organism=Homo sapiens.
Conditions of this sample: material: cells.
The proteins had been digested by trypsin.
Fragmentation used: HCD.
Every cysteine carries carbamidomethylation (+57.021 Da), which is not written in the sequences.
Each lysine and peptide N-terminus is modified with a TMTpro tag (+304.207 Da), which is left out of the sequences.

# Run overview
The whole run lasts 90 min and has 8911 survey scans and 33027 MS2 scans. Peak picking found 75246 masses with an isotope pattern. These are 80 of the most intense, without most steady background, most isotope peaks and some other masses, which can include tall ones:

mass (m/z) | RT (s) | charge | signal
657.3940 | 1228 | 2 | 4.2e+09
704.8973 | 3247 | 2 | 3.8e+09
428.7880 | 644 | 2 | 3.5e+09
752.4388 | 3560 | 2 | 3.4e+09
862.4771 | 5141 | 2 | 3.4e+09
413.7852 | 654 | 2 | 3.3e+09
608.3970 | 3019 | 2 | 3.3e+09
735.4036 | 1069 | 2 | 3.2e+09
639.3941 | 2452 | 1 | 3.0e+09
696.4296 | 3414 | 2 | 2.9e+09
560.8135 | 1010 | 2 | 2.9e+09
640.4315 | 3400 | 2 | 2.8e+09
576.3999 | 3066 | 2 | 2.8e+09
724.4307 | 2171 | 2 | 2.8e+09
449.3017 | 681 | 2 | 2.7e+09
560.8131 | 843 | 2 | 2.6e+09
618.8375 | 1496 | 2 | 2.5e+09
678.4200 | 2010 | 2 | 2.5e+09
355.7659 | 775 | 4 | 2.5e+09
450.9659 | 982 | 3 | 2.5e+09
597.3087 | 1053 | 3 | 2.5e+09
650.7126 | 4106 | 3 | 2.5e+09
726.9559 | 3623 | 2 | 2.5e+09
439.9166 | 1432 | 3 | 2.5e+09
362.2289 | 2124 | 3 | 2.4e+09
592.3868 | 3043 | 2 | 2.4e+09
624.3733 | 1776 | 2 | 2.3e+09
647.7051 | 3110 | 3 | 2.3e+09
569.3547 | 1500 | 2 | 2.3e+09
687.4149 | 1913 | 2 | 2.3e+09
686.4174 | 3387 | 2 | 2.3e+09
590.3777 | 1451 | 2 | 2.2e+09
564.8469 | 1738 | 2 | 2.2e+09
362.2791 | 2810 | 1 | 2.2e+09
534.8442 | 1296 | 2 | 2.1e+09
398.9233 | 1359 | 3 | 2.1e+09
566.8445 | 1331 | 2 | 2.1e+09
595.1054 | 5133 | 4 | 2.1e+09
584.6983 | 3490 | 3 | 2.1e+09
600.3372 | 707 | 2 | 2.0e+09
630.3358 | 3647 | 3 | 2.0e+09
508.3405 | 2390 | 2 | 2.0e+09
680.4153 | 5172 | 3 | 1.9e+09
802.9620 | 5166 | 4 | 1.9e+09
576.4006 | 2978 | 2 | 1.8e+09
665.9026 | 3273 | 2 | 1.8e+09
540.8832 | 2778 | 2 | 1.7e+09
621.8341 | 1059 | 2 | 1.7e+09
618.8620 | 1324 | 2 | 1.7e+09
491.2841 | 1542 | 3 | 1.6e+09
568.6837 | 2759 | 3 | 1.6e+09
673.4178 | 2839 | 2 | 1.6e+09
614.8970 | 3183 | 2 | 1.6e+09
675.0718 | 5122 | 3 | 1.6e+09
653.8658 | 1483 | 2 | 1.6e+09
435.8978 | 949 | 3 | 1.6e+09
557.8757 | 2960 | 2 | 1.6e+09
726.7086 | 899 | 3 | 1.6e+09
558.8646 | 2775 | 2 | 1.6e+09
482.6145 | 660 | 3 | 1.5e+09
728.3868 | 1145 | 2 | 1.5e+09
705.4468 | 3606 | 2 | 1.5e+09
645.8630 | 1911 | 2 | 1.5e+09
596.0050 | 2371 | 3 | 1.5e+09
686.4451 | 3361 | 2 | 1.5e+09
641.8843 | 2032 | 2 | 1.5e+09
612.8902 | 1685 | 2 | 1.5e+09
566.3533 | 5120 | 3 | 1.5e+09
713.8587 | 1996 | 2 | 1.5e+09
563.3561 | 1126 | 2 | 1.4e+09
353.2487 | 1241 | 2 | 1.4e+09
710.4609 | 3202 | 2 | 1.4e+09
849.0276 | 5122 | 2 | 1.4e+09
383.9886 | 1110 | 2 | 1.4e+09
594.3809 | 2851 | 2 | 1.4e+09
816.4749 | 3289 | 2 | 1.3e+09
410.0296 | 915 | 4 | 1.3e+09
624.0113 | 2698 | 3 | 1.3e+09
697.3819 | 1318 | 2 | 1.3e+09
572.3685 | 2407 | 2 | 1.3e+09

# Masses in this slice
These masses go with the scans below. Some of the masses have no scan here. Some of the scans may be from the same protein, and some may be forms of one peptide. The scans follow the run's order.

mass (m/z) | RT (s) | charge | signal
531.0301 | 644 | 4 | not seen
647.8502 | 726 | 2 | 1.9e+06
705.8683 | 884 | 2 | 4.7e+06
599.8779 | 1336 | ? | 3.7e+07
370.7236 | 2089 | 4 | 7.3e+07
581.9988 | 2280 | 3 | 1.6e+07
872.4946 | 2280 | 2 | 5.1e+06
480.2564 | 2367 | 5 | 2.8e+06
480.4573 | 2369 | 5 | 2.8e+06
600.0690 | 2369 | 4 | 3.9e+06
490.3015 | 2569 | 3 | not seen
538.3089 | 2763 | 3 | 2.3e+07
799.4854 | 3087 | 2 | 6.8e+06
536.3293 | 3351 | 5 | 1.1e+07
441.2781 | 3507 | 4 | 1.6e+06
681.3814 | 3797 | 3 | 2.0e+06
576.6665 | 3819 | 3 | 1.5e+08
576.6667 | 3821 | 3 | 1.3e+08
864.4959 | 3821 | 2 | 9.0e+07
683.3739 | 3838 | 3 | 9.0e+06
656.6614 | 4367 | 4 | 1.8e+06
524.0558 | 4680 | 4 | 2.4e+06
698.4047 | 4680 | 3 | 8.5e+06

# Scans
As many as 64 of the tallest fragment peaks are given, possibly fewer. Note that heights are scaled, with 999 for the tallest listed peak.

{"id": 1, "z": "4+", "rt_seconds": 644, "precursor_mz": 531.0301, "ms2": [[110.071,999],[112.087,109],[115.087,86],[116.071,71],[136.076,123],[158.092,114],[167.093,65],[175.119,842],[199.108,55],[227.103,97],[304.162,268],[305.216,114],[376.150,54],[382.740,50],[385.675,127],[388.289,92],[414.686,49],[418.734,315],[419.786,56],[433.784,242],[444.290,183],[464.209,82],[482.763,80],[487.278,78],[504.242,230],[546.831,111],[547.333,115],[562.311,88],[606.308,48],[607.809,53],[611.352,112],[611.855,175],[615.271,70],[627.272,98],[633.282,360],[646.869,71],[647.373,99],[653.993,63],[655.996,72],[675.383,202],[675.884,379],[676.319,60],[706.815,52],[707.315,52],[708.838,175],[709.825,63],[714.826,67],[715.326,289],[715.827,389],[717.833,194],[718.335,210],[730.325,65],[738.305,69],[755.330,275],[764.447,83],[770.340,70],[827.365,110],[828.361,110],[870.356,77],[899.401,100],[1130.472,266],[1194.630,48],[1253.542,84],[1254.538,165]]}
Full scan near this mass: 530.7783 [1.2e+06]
Annotation: no ion series assigned
ID: no peptide assigned

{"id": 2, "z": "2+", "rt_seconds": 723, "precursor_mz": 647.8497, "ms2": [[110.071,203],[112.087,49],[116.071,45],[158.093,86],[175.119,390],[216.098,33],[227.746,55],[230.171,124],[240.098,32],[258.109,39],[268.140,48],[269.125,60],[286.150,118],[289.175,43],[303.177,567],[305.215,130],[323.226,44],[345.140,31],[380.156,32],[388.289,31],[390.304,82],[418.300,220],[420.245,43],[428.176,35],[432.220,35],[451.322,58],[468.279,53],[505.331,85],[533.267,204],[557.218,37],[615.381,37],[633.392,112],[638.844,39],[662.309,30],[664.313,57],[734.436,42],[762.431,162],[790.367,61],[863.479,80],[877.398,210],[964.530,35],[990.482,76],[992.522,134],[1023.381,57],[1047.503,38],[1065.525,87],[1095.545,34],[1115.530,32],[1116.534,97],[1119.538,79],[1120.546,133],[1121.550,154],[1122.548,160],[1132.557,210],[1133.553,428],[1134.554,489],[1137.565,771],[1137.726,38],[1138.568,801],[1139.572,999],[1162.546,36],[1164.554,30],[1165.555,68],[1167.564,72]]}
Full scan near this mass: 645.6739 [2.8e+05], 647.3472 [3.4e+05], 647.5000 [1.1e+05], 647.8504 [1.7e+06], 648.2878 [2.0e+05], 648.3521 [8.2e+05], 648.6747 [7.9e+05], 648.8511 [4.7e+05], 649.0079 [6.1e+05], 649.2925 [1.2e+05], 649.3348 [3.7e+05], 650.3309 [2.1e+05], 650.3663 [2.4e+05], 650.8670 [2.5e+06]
Annotation: {"175.119": "y1", "303.177": "y2", "432.220": "y3", "533.267": "y4", "662.309": "y5", "790.367": "y6", "877.398": "y7", "418.300": "b1", "505.331": "b2", "633.392": "b3", "762.431": "b4", "863.479": "b5", "992.522": "b6", "158.093": "y1-NH3", "286.150": "y2-NH3", "615.381": "b3-H2O", "390.304": "a1", "734.436": "a4", "964.530": "a6", "638.844": "precursor-H2O++", "345.140": "int(SQE)", "112.087": "immonium R-NH3", "305.215": "whole tag"}
ID: ISQETEQR
Confidence: 99%
Protein: Kinesin-like protein KIF11 (KIF11, P52732)

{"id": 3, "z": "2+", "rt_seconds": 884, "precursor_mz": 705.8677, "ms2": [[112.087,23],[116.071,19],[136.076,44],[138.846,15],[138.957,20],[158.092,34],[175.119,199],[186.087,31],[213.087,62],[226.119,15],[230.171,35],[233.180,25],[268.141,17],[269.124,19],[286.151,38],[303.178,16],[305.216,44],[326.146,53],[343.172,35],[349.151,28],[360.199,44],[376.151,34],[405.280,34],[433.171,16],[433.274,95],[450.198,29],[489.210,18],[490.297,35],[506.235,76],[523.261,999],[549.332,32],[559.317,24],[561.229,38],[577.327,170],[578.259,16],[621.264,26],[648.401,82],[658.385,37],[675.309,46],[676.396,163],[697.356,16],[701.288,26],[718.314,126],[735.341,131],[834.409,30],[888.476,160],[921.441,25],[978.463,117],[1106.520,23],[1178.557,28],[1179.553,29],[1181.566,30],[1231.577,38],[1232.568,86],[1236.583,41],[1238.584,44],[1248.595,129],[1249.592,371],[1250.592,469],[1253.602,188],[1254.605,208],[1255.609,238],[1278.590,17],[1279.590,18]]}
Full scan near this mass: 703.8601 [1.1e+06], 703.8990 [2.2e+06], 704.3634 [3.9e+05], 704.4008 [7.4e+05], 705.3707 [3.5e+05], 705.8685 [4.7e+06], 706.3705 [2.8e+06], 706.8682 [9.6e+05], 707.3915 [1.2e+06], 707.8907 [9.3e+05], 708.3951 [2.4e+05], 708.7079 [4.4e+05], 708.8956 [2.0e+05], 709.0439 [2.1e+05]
Annotation: {"175.119": "y1", "303.178": "y2", "360.199": "y3", "523.261": "y4", "735.341": "y6", "834.409": "y7", "921.441": "y8", "978.463": "y9", "433.274": "b1", "490.297": "b2", "577.327": "b3", "676.396": "b4", "888.476": "b6", "158.092": "y1-NH3", "286.151": "y2-NH3", "343.172": "y3-NH3", "506.235": "y4-NH3", "621.264": "y5-NH3", "718.314": "y6-NH3", "559.317": "b3-H2O", "658.385": "b4-H2O", "405.280": "a1", "549.332": "a3", "648.401": "a4", "697.356": "precursor-NH3++", "186.087": "int(GQ)", "213.087": "int(PD)", "349.151": "int(YGQ)", "376.151": "int(PDY)", "433.171": "int(PDYG)", "561.229": "int(PDYGQ)", "112.087": "immonium R-NH3", "136.076": "immonium Y", "305.216": "whole tag"}
ID: QGSVPDYGQR
Confidence: 99%
Protein: ATP-dependent DNA helicase Q4 (RECQL4, O94761)

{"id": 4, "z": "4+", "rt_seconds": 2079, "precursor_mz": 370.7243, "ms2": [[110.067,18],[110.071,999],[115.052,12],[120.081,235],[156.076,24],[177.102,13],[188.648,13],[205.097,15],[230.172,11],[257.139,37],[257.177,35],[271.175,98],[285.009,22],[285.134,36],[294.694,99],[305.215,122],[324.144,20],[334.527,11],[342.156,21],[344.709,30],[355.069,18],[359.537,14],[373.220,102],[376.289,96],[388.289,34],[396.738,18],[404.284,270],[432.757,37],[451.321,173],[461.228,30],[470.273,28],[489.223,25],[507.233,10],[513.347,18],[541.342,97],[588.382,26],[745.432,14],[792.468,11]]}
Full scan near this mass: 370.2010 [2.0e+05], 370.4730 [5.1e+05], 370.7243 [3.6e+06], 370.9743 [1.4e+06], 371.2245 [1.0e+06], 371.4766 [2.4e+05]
Annotation: {"451.321": "y1", "588.382": "y2", "294.694": "y2++", "792.468": "y4", "396.738": "y4++", "470.273": "y5++", "359.537": "y6+++", "404.284": "b1", "541.342": "b2", "271.175": "b2++", "344.709": "b3++", "745.432": "b4", "373.220": "b4++", "376.289": "a1", "513.347": "a2", "177.102": "int(FG-CO)", "205.097": "int(FG)", "257.139": "int(HF-CO)", "285.134": "int(HF)", "342.156": "int(HFG)", "489.223": "int(HFGF)", "110.071": "immonium H", "120.081": "immonium F", "305.215": "whole tag"}
ID: VHFGFHK
Confidence: 99%
Protein: Activating signal cointegrator 1 complex subunit 3 (ASCC3, Q8N3C0)

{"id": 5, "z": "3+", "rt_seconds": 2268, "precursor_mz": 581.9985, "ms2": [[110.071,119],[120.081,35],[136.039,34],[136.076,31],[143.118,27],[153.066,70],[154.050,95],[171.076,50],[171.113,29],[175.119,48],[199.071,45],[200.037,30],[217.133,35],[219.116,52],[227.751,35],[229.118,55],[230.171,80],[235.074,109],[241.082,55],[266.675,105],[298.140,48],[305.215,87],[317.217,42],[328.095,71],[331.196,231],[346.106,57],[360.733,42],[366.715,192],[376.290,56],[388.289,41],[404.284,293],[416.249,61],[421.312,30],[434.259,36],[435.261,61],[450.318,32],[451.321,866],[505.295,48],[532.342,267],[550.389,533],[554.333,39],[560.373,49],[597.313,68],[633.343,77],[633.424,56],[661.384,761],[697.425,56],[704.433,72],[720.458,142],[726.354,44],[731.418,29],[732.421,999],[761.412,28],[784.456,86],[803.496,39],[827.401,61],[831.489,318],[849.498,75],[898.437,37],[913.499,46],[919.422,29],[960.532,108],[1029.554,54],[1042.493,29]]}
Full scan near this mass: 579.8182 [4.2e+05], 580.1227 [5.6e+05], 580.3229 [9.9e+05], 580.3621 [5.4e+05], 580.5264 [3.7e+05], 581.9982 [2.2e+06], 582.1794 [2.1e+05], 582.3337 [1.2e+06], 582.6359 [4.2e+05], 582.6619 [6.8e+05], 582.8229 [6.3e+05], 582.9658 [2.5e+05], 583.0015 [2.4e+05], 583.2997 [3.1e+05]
Annotation: {"451.321": "y1", "550.389": "y2", "697.425": "y3", "784.456": "y4", "913.499": "y5", "404.284": "b1", "532.342": "b2", "661.384": "b3", "732.421": "b4", "831.489": "b5", "960.532": "b6", "633.424": "y3-CH4SO", "720.458": "y4-CH4SO", "849.498": "y5-CH4SO", "1029.554": "b7-H2O", "376.290": "a1", "803.496": "a5", "143.118": "int(AV-CO)", "171.113": "int(AV)", "229.118": "int(VE)", "235.074": "int(SM[+15.9949])", "305.215": "whole tag"}
ID: VQEAVESM[+15.9949]VK
Confidence: 99%
Protein: Protein FAM136A (FAM136A, Q96C01)

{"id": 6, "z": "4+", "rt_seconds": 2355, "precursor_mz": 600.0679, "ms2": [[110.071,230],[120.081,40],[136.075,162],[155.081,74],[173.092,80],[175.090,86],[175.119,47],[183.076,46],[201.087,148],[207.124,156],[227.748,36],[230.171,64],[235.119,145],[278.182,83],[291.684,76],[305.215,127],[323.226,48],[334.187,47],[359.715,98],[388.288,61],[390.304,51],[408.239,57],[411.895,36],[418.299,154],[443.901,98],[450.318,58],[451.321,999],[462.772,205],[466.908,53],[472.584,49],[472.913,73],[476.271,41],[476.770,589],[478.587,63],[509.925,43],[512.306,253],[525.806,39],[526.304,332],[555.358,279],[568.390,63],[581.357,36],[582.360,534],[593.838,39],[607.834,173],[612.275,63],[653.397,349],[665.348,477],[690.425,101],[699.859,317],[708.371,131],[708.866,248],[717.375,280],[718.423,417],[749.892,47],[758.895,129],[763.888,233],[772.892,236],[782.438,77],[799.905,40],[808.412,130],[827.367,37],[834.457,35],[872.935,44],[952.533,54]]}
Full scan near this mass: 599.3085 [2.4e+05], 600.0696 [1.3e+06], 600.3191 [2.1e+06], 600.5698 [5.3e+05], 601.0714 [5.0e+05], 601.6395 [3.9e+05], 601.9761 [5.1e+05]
Annotation: {"451.321": "y1", "582.360": "y2", "291.684": "y2++", "653.397": "y3", "782.438": "y4", "418.299": "b1", "555.358": "b2", "278.182": "b2++", "718.423": "b3", "359.715": "b3++", "408.239": "b4++", "952.533": "b5", "476.770": "b5++", "526.304": "b6++", "607.834": "b7++", "665.348": "b8++", "443.901": "b8+++", "708.866": "b9++", "472.913": "b9+++", "772.892": "b10++", "808.412": "b11++", "872.935": "b12++", "699.859": "b9-H2O++", "763.888": "b10-H2O++", "799.905": "b11-NH3++", "390.304": "a1", "690.425": "a3", "173.092": "int(AE-CO)", "183.076": "int(AE-H2O)", "201.087": "int(AE)", "207.124": "int(PH-CO)", "235.119": "int(PH)", "334.187": "int(PHV)", "612.275": "int(PHVYD)", "110.071": "immonium H", "136.075": "immonium Y", "305.215": "whole tag"}
ID: IHYPHVYDSQAEAMK
Confidence: 99%
Protein: Activating signal cointegrator 1 complex subunit 3 (ASCC3, Q8N3C0)

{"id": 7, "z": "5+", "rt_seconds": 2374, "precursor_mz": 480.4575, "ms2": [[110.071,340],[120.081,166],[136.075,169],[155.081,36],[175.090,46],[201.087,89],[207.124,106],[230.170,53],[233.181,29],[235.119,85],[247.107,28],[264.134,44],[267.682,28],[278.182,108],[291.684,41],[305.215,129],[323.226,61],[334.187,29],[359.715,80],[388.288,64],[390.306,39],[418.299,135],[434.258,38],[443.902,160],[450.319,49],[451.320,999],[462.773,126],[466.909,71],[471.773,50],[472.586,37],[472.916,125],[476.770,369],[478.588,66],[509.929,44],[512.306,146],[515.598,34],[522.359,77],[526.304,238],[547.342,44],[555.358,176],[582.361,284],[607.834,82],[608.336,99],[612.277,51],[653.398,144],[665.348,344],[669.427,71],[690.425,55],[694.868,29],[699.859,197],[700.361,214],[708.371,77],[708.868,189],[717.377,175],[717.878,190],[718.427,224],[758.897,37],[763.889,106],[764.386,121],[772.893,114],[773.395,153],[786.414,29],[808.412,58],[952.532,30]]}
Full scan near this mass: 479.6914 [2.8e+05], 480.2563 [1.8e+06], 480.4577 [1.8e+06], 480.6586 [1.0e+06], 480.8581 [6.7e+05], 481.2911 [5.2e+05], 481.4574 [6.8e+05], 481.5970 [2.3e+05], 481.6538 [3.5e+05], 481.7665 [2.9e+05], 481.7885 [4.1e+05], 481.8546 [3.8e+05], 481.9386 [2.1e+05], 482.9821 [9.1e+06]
Annotation: {"451.320": "y1", "582.361": "y2", "291.684": "y2++", "653.398": "y3", "418.299": "b1", "555.358": "b2", "278.182": "b2++", "718.427": "b3", "359.715": "b3++", "952.532": "b5", "476.770": "b5++", "526.304": "b6++", "607.834": "b7++", "665.348": "b8++", "443.902": "b8+++", "708.868": "b9++", "472.916": "b9+++", "772.893": "b10++", "515.598": "b10+++", "808.412": "b11++", "699.859": "b9-H2O++", "763.889": "b10-H2O++", "764.386": "b10-NH3++", "390.306": "a1", "690.425": "a3", "201.087": "int(AE)", "207.124": "int(PH-CO)", "235.119": "int(PH)", "334.187": "int(PHV)", "612.277": "int(PHVYD)", "110.071": "immonium H", "136.075": "immonium Y", "305.215": "whole tag", "608.336": "b7++ iso1", "700.361": "b9-H2O++ iso1", "773.395": "b10++ iso1"}
ID: IHYPHVYDSQAEAMK at M+1
Confidence: 99%
Protein: Activating signal cointegrator 1 complex subunit 3 (ASCC3, Q8N3C0)

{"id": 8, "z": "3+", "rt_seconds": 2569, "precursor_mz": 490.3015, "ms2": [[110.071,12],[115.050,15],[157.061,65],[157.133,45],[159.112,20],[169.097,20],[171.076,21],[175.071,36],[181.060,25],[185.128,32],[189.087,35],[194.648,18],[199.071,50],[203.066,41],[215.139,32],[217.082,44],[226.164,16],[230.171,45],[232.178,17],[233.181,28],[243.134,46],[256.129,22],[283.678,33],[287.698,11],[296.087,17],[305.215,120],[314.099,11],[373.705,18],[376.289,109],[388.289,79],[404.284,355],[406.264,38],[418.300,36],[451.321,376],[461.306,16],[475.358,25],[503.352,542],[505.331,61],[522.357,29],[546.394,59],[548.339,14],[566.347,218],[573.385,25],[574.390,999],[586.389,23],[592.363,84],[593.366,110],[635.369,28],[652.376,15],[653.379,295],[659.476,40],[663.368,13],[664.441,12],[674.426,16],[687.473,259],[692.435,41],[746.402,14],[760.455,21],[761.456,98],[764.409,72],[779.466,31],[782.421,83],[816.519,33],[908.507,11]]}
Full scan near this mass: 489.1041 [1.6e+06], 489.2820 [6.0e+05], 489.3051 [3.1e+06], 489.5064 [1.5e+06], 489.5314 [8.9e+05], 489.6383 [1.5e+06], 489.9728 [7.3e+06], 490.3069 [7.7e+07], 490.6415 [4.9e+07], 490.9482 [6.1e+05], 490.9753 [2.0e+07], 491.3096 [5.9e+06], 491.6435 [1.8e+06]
Annotation: {"451.321": "y1", "226.164": "y1++", "566.347": "y2", "283.678": "y2++", "653.379": "y3", "782.421": "y4", "404.284": "b1", "503.352": "b2", "574.390": "b3", "687.473": "b4", "816.519": "b5", "548.339": "y2-H2O", "635.369": "y3-H2O", "764.409": "y4-H2O", "376.289": "a1", "475.358": "a2", "546.394": "a3", "659.476": "a4", "157.133": "int(AL-CO)", "175.071": "int(SD-CO)", "185.128": "int(AL)", "189.087": "int(ES-CO)", "199.071": "int(ES-H2O)", "203.066": "int(SD)", "215.139": "int(LE-CO)", "217.082": "int(ES)", "243.134": "int(LE)", "305.215": "whole tag"}
ID: VVALESDK
Confidence: 99%
Protein: Dimethyladenosine transferase 2, mitochondrial (TFB2M, Q9H5Q4)

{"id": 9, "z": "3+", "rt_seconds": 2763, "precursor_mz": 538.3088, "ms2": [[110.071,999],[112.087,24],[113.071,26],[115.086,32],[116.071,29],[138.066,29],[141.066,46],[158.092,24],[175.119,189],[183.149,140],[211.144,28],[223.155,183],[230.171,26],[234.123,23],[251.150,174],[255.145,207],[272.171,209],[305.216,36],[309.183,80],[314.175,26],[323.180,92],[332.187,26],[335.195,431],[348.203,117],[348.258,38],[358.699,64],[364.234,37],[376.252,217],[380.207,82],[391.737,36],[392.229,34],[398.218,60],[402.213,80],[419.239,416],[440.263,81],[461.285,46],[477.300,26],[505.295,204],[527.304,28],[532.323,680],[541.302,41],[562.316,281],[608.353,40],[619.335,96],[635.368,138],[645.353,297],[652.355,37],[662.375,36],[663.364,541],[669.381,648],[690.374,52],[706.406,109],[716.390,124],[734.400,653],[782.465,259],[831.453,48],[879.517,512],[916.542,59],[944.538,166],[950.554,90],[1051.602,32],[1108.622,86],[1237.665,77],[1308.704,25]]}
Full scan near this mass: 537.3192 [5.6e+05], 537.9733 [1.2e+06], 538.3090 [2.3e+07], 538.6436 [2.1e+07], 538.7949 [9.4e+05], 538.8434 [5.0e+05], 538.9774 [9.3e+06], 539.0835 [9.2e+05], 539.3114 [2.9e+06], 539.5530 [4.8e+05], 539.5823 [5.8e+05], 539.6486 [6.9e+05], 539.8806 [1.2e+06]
Annotation: {"175.119": "y1", "272.171": "y2", "419.239": "y3", "532.323": "y4", "669.381": "y5", "335.195": "y5++", "782.465": "y6", "391.737": "y6++", "879.517": "y7", "440.263": "y7++", "950.554": "y8", "1051.602": "y9", "1108.622": "y10", "1237.665": "y11", "619.335": "y11++", "376.252": "b1", "505.295": "b2", "562.316": "b3", "663.364": "b4", "734.400": "b5", "831.453": "b6", "944.538": "b7", "541.302": "b8++", "158.092": "y1-NH3", "255.145": "y2-NH3", "402.213": "y3-NH3", "652.355": "y5-NH3", "645.353": "b4-H2O", "716.390": "b5-H2O", "662.375": "b10-H2O++", "348.258": "a1", "477.300": "a2", "635.368": "a4", "706.406": "a5", "916.542": "a7", "183.149": "int(PL-CO)", "211.144": "int(PL)", "223.155": "int(LH-CO)", "251.150": "int(LH)", "348.203": "int(PLH)", "364.234": "int(LHI)", "398.218": "int(HIF)", "461.285": "int(PLHI)", "608.353": "int(PLHIF)", "110.071": "immonium H", "112.087": "immonium R-NH3", "305.216": "whole tag"}
ID: AEGTAPLHIFPR
Confidence: 99%
Protein: ATP-dependent DNA helicase Q4 (RECQL4, O94761)

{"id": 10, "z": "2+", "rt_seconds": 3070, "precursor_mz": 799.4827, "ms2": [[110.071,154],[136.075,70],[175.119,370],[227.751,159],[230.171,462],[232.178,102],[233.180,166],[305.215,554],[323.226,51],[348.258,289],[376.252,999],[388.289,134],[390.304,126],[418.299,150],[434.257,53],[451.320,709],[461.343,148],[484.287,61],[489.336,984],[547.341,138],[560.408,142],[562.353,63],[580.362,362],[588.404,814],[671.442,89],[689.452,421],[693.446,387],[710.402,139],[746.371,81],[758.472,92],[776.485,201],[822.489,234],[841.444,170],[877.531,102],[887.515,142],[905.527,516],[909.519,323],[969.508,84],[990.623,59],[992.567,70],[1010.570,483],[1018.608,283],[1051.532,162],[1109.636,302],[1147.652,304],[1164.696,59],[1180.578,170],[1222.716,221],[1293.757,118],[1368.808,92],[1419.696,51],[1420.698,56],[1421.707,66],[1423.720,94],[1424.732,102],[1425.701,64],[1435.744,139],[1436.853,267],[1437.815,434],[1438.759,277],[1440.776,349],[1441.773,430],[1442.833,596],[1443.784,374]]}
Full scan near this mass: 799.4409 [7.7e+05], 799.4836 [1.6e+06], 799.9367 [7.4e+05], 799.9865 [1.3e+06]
Annotation: {"451.320": "y1", "580.362": "y2", "693.446": "y3", "822.489": "y4", "909.519": "y5", "1010.570": "y6", "1109.636": "y7", "1222.716": "y8", "376.252": "b1", "489.336": "b2", "588.404": "b3", "689.452": "b4", "776.485": "b5", "905.527": "b6", "1018.608": "b7", "1147.652": "b8", "562.353": "y2-H2O", "992.567": "y6-H2O", "671.442": "b4-H2O", "758.472": "b5-H2O", "887.515": "b6-H2O", "348.258": "a1", "461.343": "a2", "560.408": "a3", "877.531": "a6", "305.215": "whole tag"}
ID: ALVTSELEK
Confidence: 99%
Protein: Protein FAM136A (FAM136A, Q96C01)

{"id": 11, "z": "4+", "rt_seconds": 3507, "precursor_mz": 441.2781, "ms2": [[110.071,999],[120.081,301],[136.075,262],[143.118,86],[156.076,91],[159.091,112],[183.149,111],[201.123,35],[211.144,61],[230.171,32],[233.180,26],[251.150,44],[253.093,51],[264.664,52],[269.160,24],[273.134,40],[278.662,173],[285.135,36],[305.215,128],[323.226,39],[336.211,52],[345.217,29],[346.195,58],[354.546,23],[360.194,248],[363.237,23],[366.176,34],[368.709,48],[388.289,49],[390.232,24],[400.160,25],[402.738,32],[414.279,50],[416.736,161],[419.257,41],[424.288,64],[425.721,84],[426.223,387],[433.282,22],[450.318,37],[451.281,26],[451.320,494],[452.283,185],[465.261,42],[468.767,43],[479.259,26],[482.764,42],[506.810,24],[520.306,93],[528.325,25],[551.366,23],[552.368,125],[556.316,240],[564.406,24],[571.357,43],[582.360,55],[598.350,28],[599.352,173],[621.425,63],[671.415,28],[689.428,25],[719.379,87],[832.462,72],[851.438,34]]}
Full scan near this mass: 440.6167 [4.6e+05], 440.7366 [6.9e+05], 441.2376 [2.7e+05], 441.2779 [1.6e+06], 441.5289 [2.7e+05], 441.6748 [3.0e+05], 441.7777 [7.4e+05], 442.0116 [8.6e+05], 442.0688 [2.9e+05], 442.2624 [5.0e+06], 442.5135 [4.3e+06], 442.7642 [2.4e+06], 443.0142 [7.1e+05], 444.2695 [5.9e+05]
Annotation: {"451.320": "y1", "564.406": "y2", "621.425": "y3", "419.257": "b1", "556.316": "b2", "278.662": "b2++", "719.379": "b3", "360.194": "b3++", "832.462": "b4", "416.736": "b4++", "465.261": "b5++", "528.325": "a2", "183.149": "int(IP-CO)", "211.144": "int(IP)", "110.071": "immonium H", "136.075": "immonium Y", "305.215": "whole tag"}
ID: NHYIPLVGIK
Confidence: 99%
Protein: Deubiquitinating protein VCPIP1 (VCPIP1, Q96JH7)

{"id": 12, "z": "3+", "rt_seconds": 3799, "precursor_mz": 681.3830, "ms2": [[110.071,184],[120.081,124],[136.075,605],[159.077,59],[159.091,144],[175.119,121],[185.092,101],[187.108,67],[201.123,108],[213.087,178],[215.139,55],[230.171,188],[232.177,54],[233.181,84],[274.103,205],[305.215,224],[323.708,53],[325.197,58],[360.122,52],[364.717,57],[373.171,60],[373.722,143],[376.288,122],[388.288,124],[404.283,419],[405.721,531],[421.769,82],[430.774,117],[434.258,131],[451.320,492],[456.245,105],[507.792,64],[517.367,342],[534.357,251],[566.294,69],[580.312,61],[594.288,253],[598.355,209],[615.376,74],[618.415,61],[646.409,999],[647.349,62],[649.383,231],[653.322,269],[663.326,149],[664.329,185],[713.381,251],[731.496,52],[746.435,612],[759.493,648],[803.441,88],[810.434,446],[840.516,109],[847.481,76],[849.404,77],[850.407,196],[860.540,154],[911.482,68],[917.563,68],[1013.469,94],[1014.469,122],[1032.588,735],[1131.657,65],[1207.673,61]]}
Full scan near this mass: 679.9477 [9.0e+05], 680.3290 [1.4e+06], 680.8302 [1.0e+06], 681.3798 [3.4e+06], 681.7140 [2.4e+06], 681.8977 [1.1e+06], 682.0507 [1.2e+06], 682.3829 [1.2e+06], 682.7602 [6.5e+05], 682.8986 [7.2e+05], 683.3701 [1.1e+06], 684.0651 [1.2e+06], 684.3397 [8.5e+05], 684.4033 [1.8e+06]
Annotation: {"451.320": "y1", "598.355": "y2", "713.381": "y3", "810.434": "y4", "405.721": "y4++", "911.482": "y5", "456.245": "y5++", "404.283": "b1", "517.367": "b2", "646.409": "b3", "759.493": "b4", "860.540": "b5", "917.563": "b6", "1032.588": "b7", "1131.657": "b8", "534.357": "y2-CH4SO", "649.383": "y3-CH4SO", "746.435": "y4-CH4SO", "373.722": "y4-CH4SO++", "847.481": "y5-CH4SO", "376.288": "a1", "618.415": "a3", "731.496": "a4", "159.077": "int(TG)", "185.092": "int(PD-CO)", "201.123": "int(VT)", "213.087": "int(PD)", "215.139": "int(LT)", "274.103": "int(TGD)", "360.122": "int(PDM[+15.9949])", "373.171": "int(TGDV)", "305.215": "whole tag"}
ID: VIELTGDVTPDM[+15.9949]K
Confidence: 99%
Protein: Activating signal cointegrator 1 complex subunit 3 (ASCC3, Q8N3C0)

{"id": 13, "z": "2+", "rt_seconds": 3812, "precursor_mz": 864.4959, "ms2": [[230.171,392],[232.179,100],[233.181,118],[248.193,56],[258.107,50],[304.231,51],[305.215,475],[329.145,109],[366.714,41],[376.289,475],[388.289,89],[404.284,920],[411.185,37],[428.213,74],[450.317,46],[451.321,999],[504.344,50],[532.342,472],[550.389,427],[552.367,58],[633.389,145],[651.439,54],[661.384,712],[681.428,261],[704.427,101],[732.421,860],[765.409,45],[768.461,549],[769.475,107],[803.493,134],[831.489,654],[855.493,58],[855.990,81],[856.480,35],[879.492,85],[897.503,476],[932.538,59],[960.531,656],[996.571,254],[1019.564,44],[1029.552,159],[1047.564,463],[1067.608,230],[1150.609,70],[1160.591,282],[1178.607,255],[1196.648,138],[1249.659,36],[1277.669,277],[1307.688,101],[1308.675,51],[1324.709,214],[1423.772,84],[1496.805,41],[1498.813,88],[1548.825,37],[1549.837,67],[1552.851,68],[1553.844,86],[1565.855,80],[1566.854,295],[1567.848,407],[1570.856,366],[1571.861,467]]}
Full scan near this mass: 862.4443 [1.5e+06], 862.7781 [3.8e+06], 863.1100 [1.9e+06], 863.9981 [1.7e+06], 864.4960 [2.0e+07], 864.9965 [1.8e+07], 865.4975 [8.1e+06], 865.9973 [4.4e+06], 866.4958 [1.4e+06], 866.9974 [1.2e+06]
Compared with scan 5, the neutral mass is about 16.00 Da lighter. Recurring here: scan 5's b1, b2, b3, b4, b5, b6, y1 and y2. Moved by the same mass: scan 5's y3 to 681.428, y4 to 768.461, y5 to 897.503.
Annotation: {"451.321": "y1", "550.389": "y2", "681.428": "y3", "768.461": "y4", "897.503": "y5", "996.571": "y6", "1067.608": "y7", "1196.648": "y8", "1324.709": "y9", "404.284": "b1", "532.342": "b2", "661.384": "b3", "732.421": "b4", "831.489": "b5", "960.531": "b6", "1047.564": "b7", "1178.607": "b8", "1277.669": "b9", "879.492": "y5-H2O", "1307.688": "y9-NH3", "1029.552": "b7-H2O", "1160.591": "b8-H2O", "376.289": "a1", "504.344": "a2", "633.389": "a3", "704.427": "a4", "803.493": "a5", "932.538": "a6", "1019.564": "a7", "1150.609": "a8", "855.493": "precursor-H2O++", "855.990": "precursor-NH3++", "258.107": "int(QE)", "329.145": "int(QEA)", "428.213": "int(QEAV)", "305.215": "whole tag"}
ID: VQEAVESMVK
Confidence: 99%
Protein: Protein FAM136A (FAM136A, Q96C01)

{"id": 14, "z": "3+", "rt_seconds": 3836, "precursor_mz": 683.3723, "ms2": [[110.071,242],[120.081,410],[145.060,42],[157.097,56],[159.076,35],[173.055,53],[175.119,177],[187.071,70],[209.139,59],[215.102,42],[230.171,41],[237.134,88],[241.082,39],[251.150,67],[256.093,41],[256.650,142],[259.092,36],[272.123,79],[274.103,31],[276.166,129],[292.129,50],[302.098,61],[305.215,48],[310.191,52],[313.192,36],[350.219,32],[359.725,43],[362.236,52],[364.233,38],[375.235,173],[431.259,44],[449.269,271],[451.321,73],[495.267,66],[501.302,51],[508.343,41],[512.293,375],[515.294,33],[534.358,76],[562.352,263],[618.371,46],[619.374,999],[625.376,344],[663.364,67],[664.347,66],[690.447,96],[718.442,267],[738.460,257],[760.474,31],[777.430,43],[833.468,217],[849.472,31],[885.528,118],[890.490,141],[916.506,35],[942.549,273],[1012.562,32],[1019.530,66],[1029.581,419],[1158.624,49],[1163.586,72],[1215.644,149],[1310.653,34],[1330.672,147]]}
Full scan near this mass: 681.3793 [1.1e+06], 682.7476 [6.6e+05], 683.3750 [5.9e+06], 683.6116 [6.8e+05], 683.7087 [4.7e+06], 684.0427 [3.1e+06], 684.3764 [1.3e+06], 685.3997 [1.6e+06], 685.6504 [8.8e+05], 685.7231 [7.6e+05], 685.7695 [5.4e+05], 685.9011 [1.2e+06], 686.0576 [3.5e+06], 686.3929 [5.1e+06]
Annotation: {"175.119": "y1", "276.166": "y2", "375.235": "y3", "512.293": "y4", "256.650": "y4++", "625.376": "y5", "313.192": "y5++", "738.460": "y6", "885.528": "y7", "942.549": "y8", "1029.581": "y9", "515.294": "y9++", "1158.624": "y10", "1215.644": "y11", "1330.672": "y12", "362.236": "b1", "449.269": "b2", "562.352": "b3", "619.374": "b4", "718.442": "b5", "833.468": "b6", "890.490": "b7", "1019.530": "b8", "1163.586": "b10", "1310.653": "b11", "495.267": "y4-NH3", "1012.562": "y9-NH3", "431.259": "b2-H2O", "534.358": "a3", "690.447": "a5", "145.060": "int(SG)", "157.097": "int(GV)", "159.076": "int(GE-CO)", "173.055": "int(DG)", "187.071": "int(GE)", "209.139": "int(HV-CO)", "215.102": "int(VD)", "237.134": "int(HV)", "251.150": "int(LH)", "256.093": "int(GES-H2O)", "272.123": "int(GVD)", "274.103": "int(GES)", "292.129": "int(SGF)", "302.098": "int(DGE)", "350.219": "int(LHV)", "364.233": "int(LLH)", "110.071": "immonium H", "120.081": "immonium F", "305.215": "whole tag"}
ID: GSLGVDGESGFLLHVTR
Confidence: 99%
Protein: Protein FAM234A (FAM234A, Q9H0X4)

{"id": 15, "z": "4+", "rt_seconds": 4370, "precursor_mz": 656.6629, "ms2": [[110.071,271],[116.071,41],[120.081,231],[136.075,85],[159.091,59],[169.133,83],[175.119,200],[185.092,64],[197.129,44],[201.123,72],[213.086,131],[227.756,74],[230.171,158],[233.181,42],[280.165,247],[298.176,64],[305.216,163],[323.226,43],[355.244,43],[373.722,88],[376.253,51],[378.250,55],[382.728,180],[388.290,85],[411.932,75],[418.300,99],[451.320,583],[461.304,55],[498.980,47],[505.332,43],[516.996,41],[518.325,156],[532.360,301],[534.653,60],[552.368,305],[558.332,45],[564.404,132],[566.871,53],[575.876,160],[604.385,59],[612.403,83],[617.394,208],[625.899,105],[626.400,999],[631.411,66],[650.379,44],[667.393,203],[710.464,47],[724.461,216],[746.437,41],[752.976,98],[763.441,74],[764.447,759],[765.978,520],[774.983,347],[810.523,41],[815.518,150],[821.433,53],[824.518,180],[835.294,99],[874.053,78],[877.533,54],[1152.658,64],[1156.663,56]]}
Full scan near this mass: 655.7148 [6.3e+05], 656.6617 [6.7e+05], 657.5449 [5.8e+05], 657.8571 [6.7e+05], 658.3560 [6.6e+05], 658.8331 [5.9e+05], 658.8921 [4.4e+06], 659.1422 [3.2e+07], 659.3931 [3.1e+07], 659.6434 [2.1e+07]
Annotation: {"451.320": "y1", "552.368": "y2", "667.393": "y3", "764.447": "y4", "382.728": "y4++", "877.533": "y5", "461.304": "b2", "518.325": "b3", "631.411": "b4", "532.360": "b5++", "575.876": "b6++", "626.400": "b7++", "724.461": "b9++", "774.983": "b10++", "824.518": "b11++", "874.053": "b12++", "746.437": "y4-H2O", "373.722": "y4-H2O++", "566.871": "b6-H2O++", "617.394": "b7-H2O++", "765.978": "b10-H2O++", "815.518": "b11-H2O++", "169.133": "int(PV-CO)", "185.092": "int(PD-CO)", "197.129": "int(PV)", "201.123": "int(VT)", "213.086": "int(PD)", "280.165": "int(TPV-H2O)", "298.176": "int(TPV)", "305.216": "whole tag"}
ID: GVGIKSTPVTVVLPDTK
Confidence: 99%
Protein: 116 kDa U5 small nuclear ribonucleoprotein component (EFTUD2, Q15029)

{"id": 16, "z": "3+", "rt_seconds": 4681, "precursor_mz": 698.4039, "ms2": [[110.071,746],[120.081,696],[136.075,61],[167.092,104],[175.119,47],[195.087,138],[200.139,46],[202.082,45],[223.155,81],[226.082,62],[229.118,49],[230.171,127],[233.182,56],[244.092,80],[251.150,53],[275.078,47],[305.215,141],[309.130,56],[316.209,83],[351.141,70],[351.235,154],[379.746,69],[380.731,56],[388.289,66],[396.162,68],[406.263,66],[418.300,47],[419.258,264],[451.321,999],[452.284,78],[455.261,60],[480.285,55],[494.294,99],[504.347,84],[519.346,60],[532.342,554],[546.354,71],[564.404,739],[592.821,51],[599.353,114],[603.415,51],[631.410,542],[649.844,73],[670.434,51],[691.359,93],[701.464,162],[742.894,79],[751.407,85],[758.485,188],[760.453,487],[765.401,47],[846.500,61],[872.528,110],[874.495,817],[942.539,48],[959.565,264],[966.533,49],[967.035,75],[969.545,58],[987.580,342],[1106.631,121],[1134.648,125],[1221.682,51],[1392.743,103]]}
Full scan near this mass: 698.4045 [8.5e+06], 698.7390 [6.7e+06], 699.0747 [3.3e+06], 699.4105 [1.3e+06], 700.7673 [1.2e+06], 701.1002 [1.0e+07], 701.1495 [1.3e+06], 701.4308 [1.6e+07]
Annotation: {"451.321": "y1", "564.404": "y2", "701.464": "y3", "351.235": "y3++", "758.485": "y4", "379.746": "y4++", "872.528": "y5", "959.565": "y6", "480.285": "y6++", "1106.631": "y7", "419.258": "b1", "532.342": "b2", "631.410": "b3", "760.453": "b4", "874.495": "b5", "987.580": "b6", "1134.648": "b7", "1221.682": "b8", "1392.743": "b10", "765.401": "b11++", "942.539": "y6-NH3", "504.347": "a2", "603.415": "a3", "846.500": "a5", "167.092": "int(GH-CO)", "195.087": "int(GH)", "202.082": "int(SN)", "223.155": "int(HI-CO)", "226.082": "int(EN-H2O)", "229.118": "int(VE)", "244.092": "int(EN)", "251.150": "int(HI)", "309.130": "int(NGH)", "396.162": "int(SNGH)", "110.071": "immonium H", "120.081": "immonium F", "305.215": "whole tag"}
ID: NLVENLFSNGHIK
Confidence: 99%
Protein: Activating signal cointegrator 1 complex subunit 3 (ASCC3, Q8N3C0)

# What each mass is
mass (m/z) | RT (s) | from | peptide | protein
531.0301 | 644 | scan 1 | unassigned | -
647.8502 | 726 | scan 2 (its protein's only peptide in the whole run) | ISQETEQR | KIF11 (rests on one peptide)
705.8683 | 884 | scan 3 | QGSVPDYGQR | RECQL4
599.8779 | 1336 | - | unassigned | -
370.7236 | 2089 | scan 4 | VHFGFHK | ASCC3
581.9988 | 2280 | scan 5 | VQEAVESM[+15.9949]VK | FAM136A
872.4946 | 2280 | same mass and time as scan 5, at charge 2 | VQEAVESM[+15.9949]VK | FAM136A
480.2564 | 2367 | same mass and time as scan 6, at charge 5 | IHYPHVYDSQAEAMK | ASCC3
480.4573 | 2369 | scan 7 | IHYPHVYDSQAEAMK at M+1 | ASCC3
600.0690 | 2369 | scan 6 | IHYPHVYDSQAEAMK | ASCC3
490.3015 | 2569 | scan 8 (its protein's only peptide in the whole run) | VVALESDK | TFB2M (rests on one peptide)
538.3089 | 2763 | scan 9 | AEGTAPLHIFPR | RECQL4
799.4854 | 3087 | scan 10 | ALVTSELEK | FAM136A
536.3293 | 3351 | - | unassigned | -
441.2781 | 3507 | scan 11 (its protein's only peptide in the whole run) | NHYIPLVGIK | VCPIP1 (rests on one peptide)
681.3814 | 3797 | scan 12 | VIELTGDVTPDM[+15.9949]K | ASCC3
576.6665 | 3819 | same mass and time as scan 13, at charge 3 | VQEAVESMVK | FAM136A
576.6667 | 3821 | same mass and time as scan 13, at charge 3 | VQEAVESMVK | FAM136A
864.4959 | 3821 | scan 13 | VQEAVESMVK | FAM136A
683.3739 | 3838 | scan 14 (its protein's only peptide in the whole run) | GSLGVDGESGFLLHVTR | FAM234A (rests on one peptide)
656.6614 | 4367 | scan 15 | GVGIKSTPVTVVLPDTK | EFTUD2
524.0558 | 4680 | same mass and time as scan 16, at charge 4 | NLVENLFSNGHIK | ASCC3
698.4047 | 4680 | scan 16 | NLVENLFSNGHIK | ASCC3

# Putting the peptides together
- Scans 3 and 9: 2 peptides of ATP-dependent DNA helicase Q4 (RECQL4, O94761). These scans cover residues 99-108 and 333-344 of its 1208 residues.
- Scans 4, 6, 7, 12 and 16: 4 peptides of Activating signal cointegrator 1 complex subunit 3 (ASCC3, Q8N3C0). These scans cover residues 400-414, 792-804, 1404-1416 and 2089-2095 of its 2202 residues.
- Scans 5, 10 and 13: 2 peptides of Protein FAM136A (FAM136A, Q96C01). These scans cover residues 9-18 and 66-74 of its 138 residues.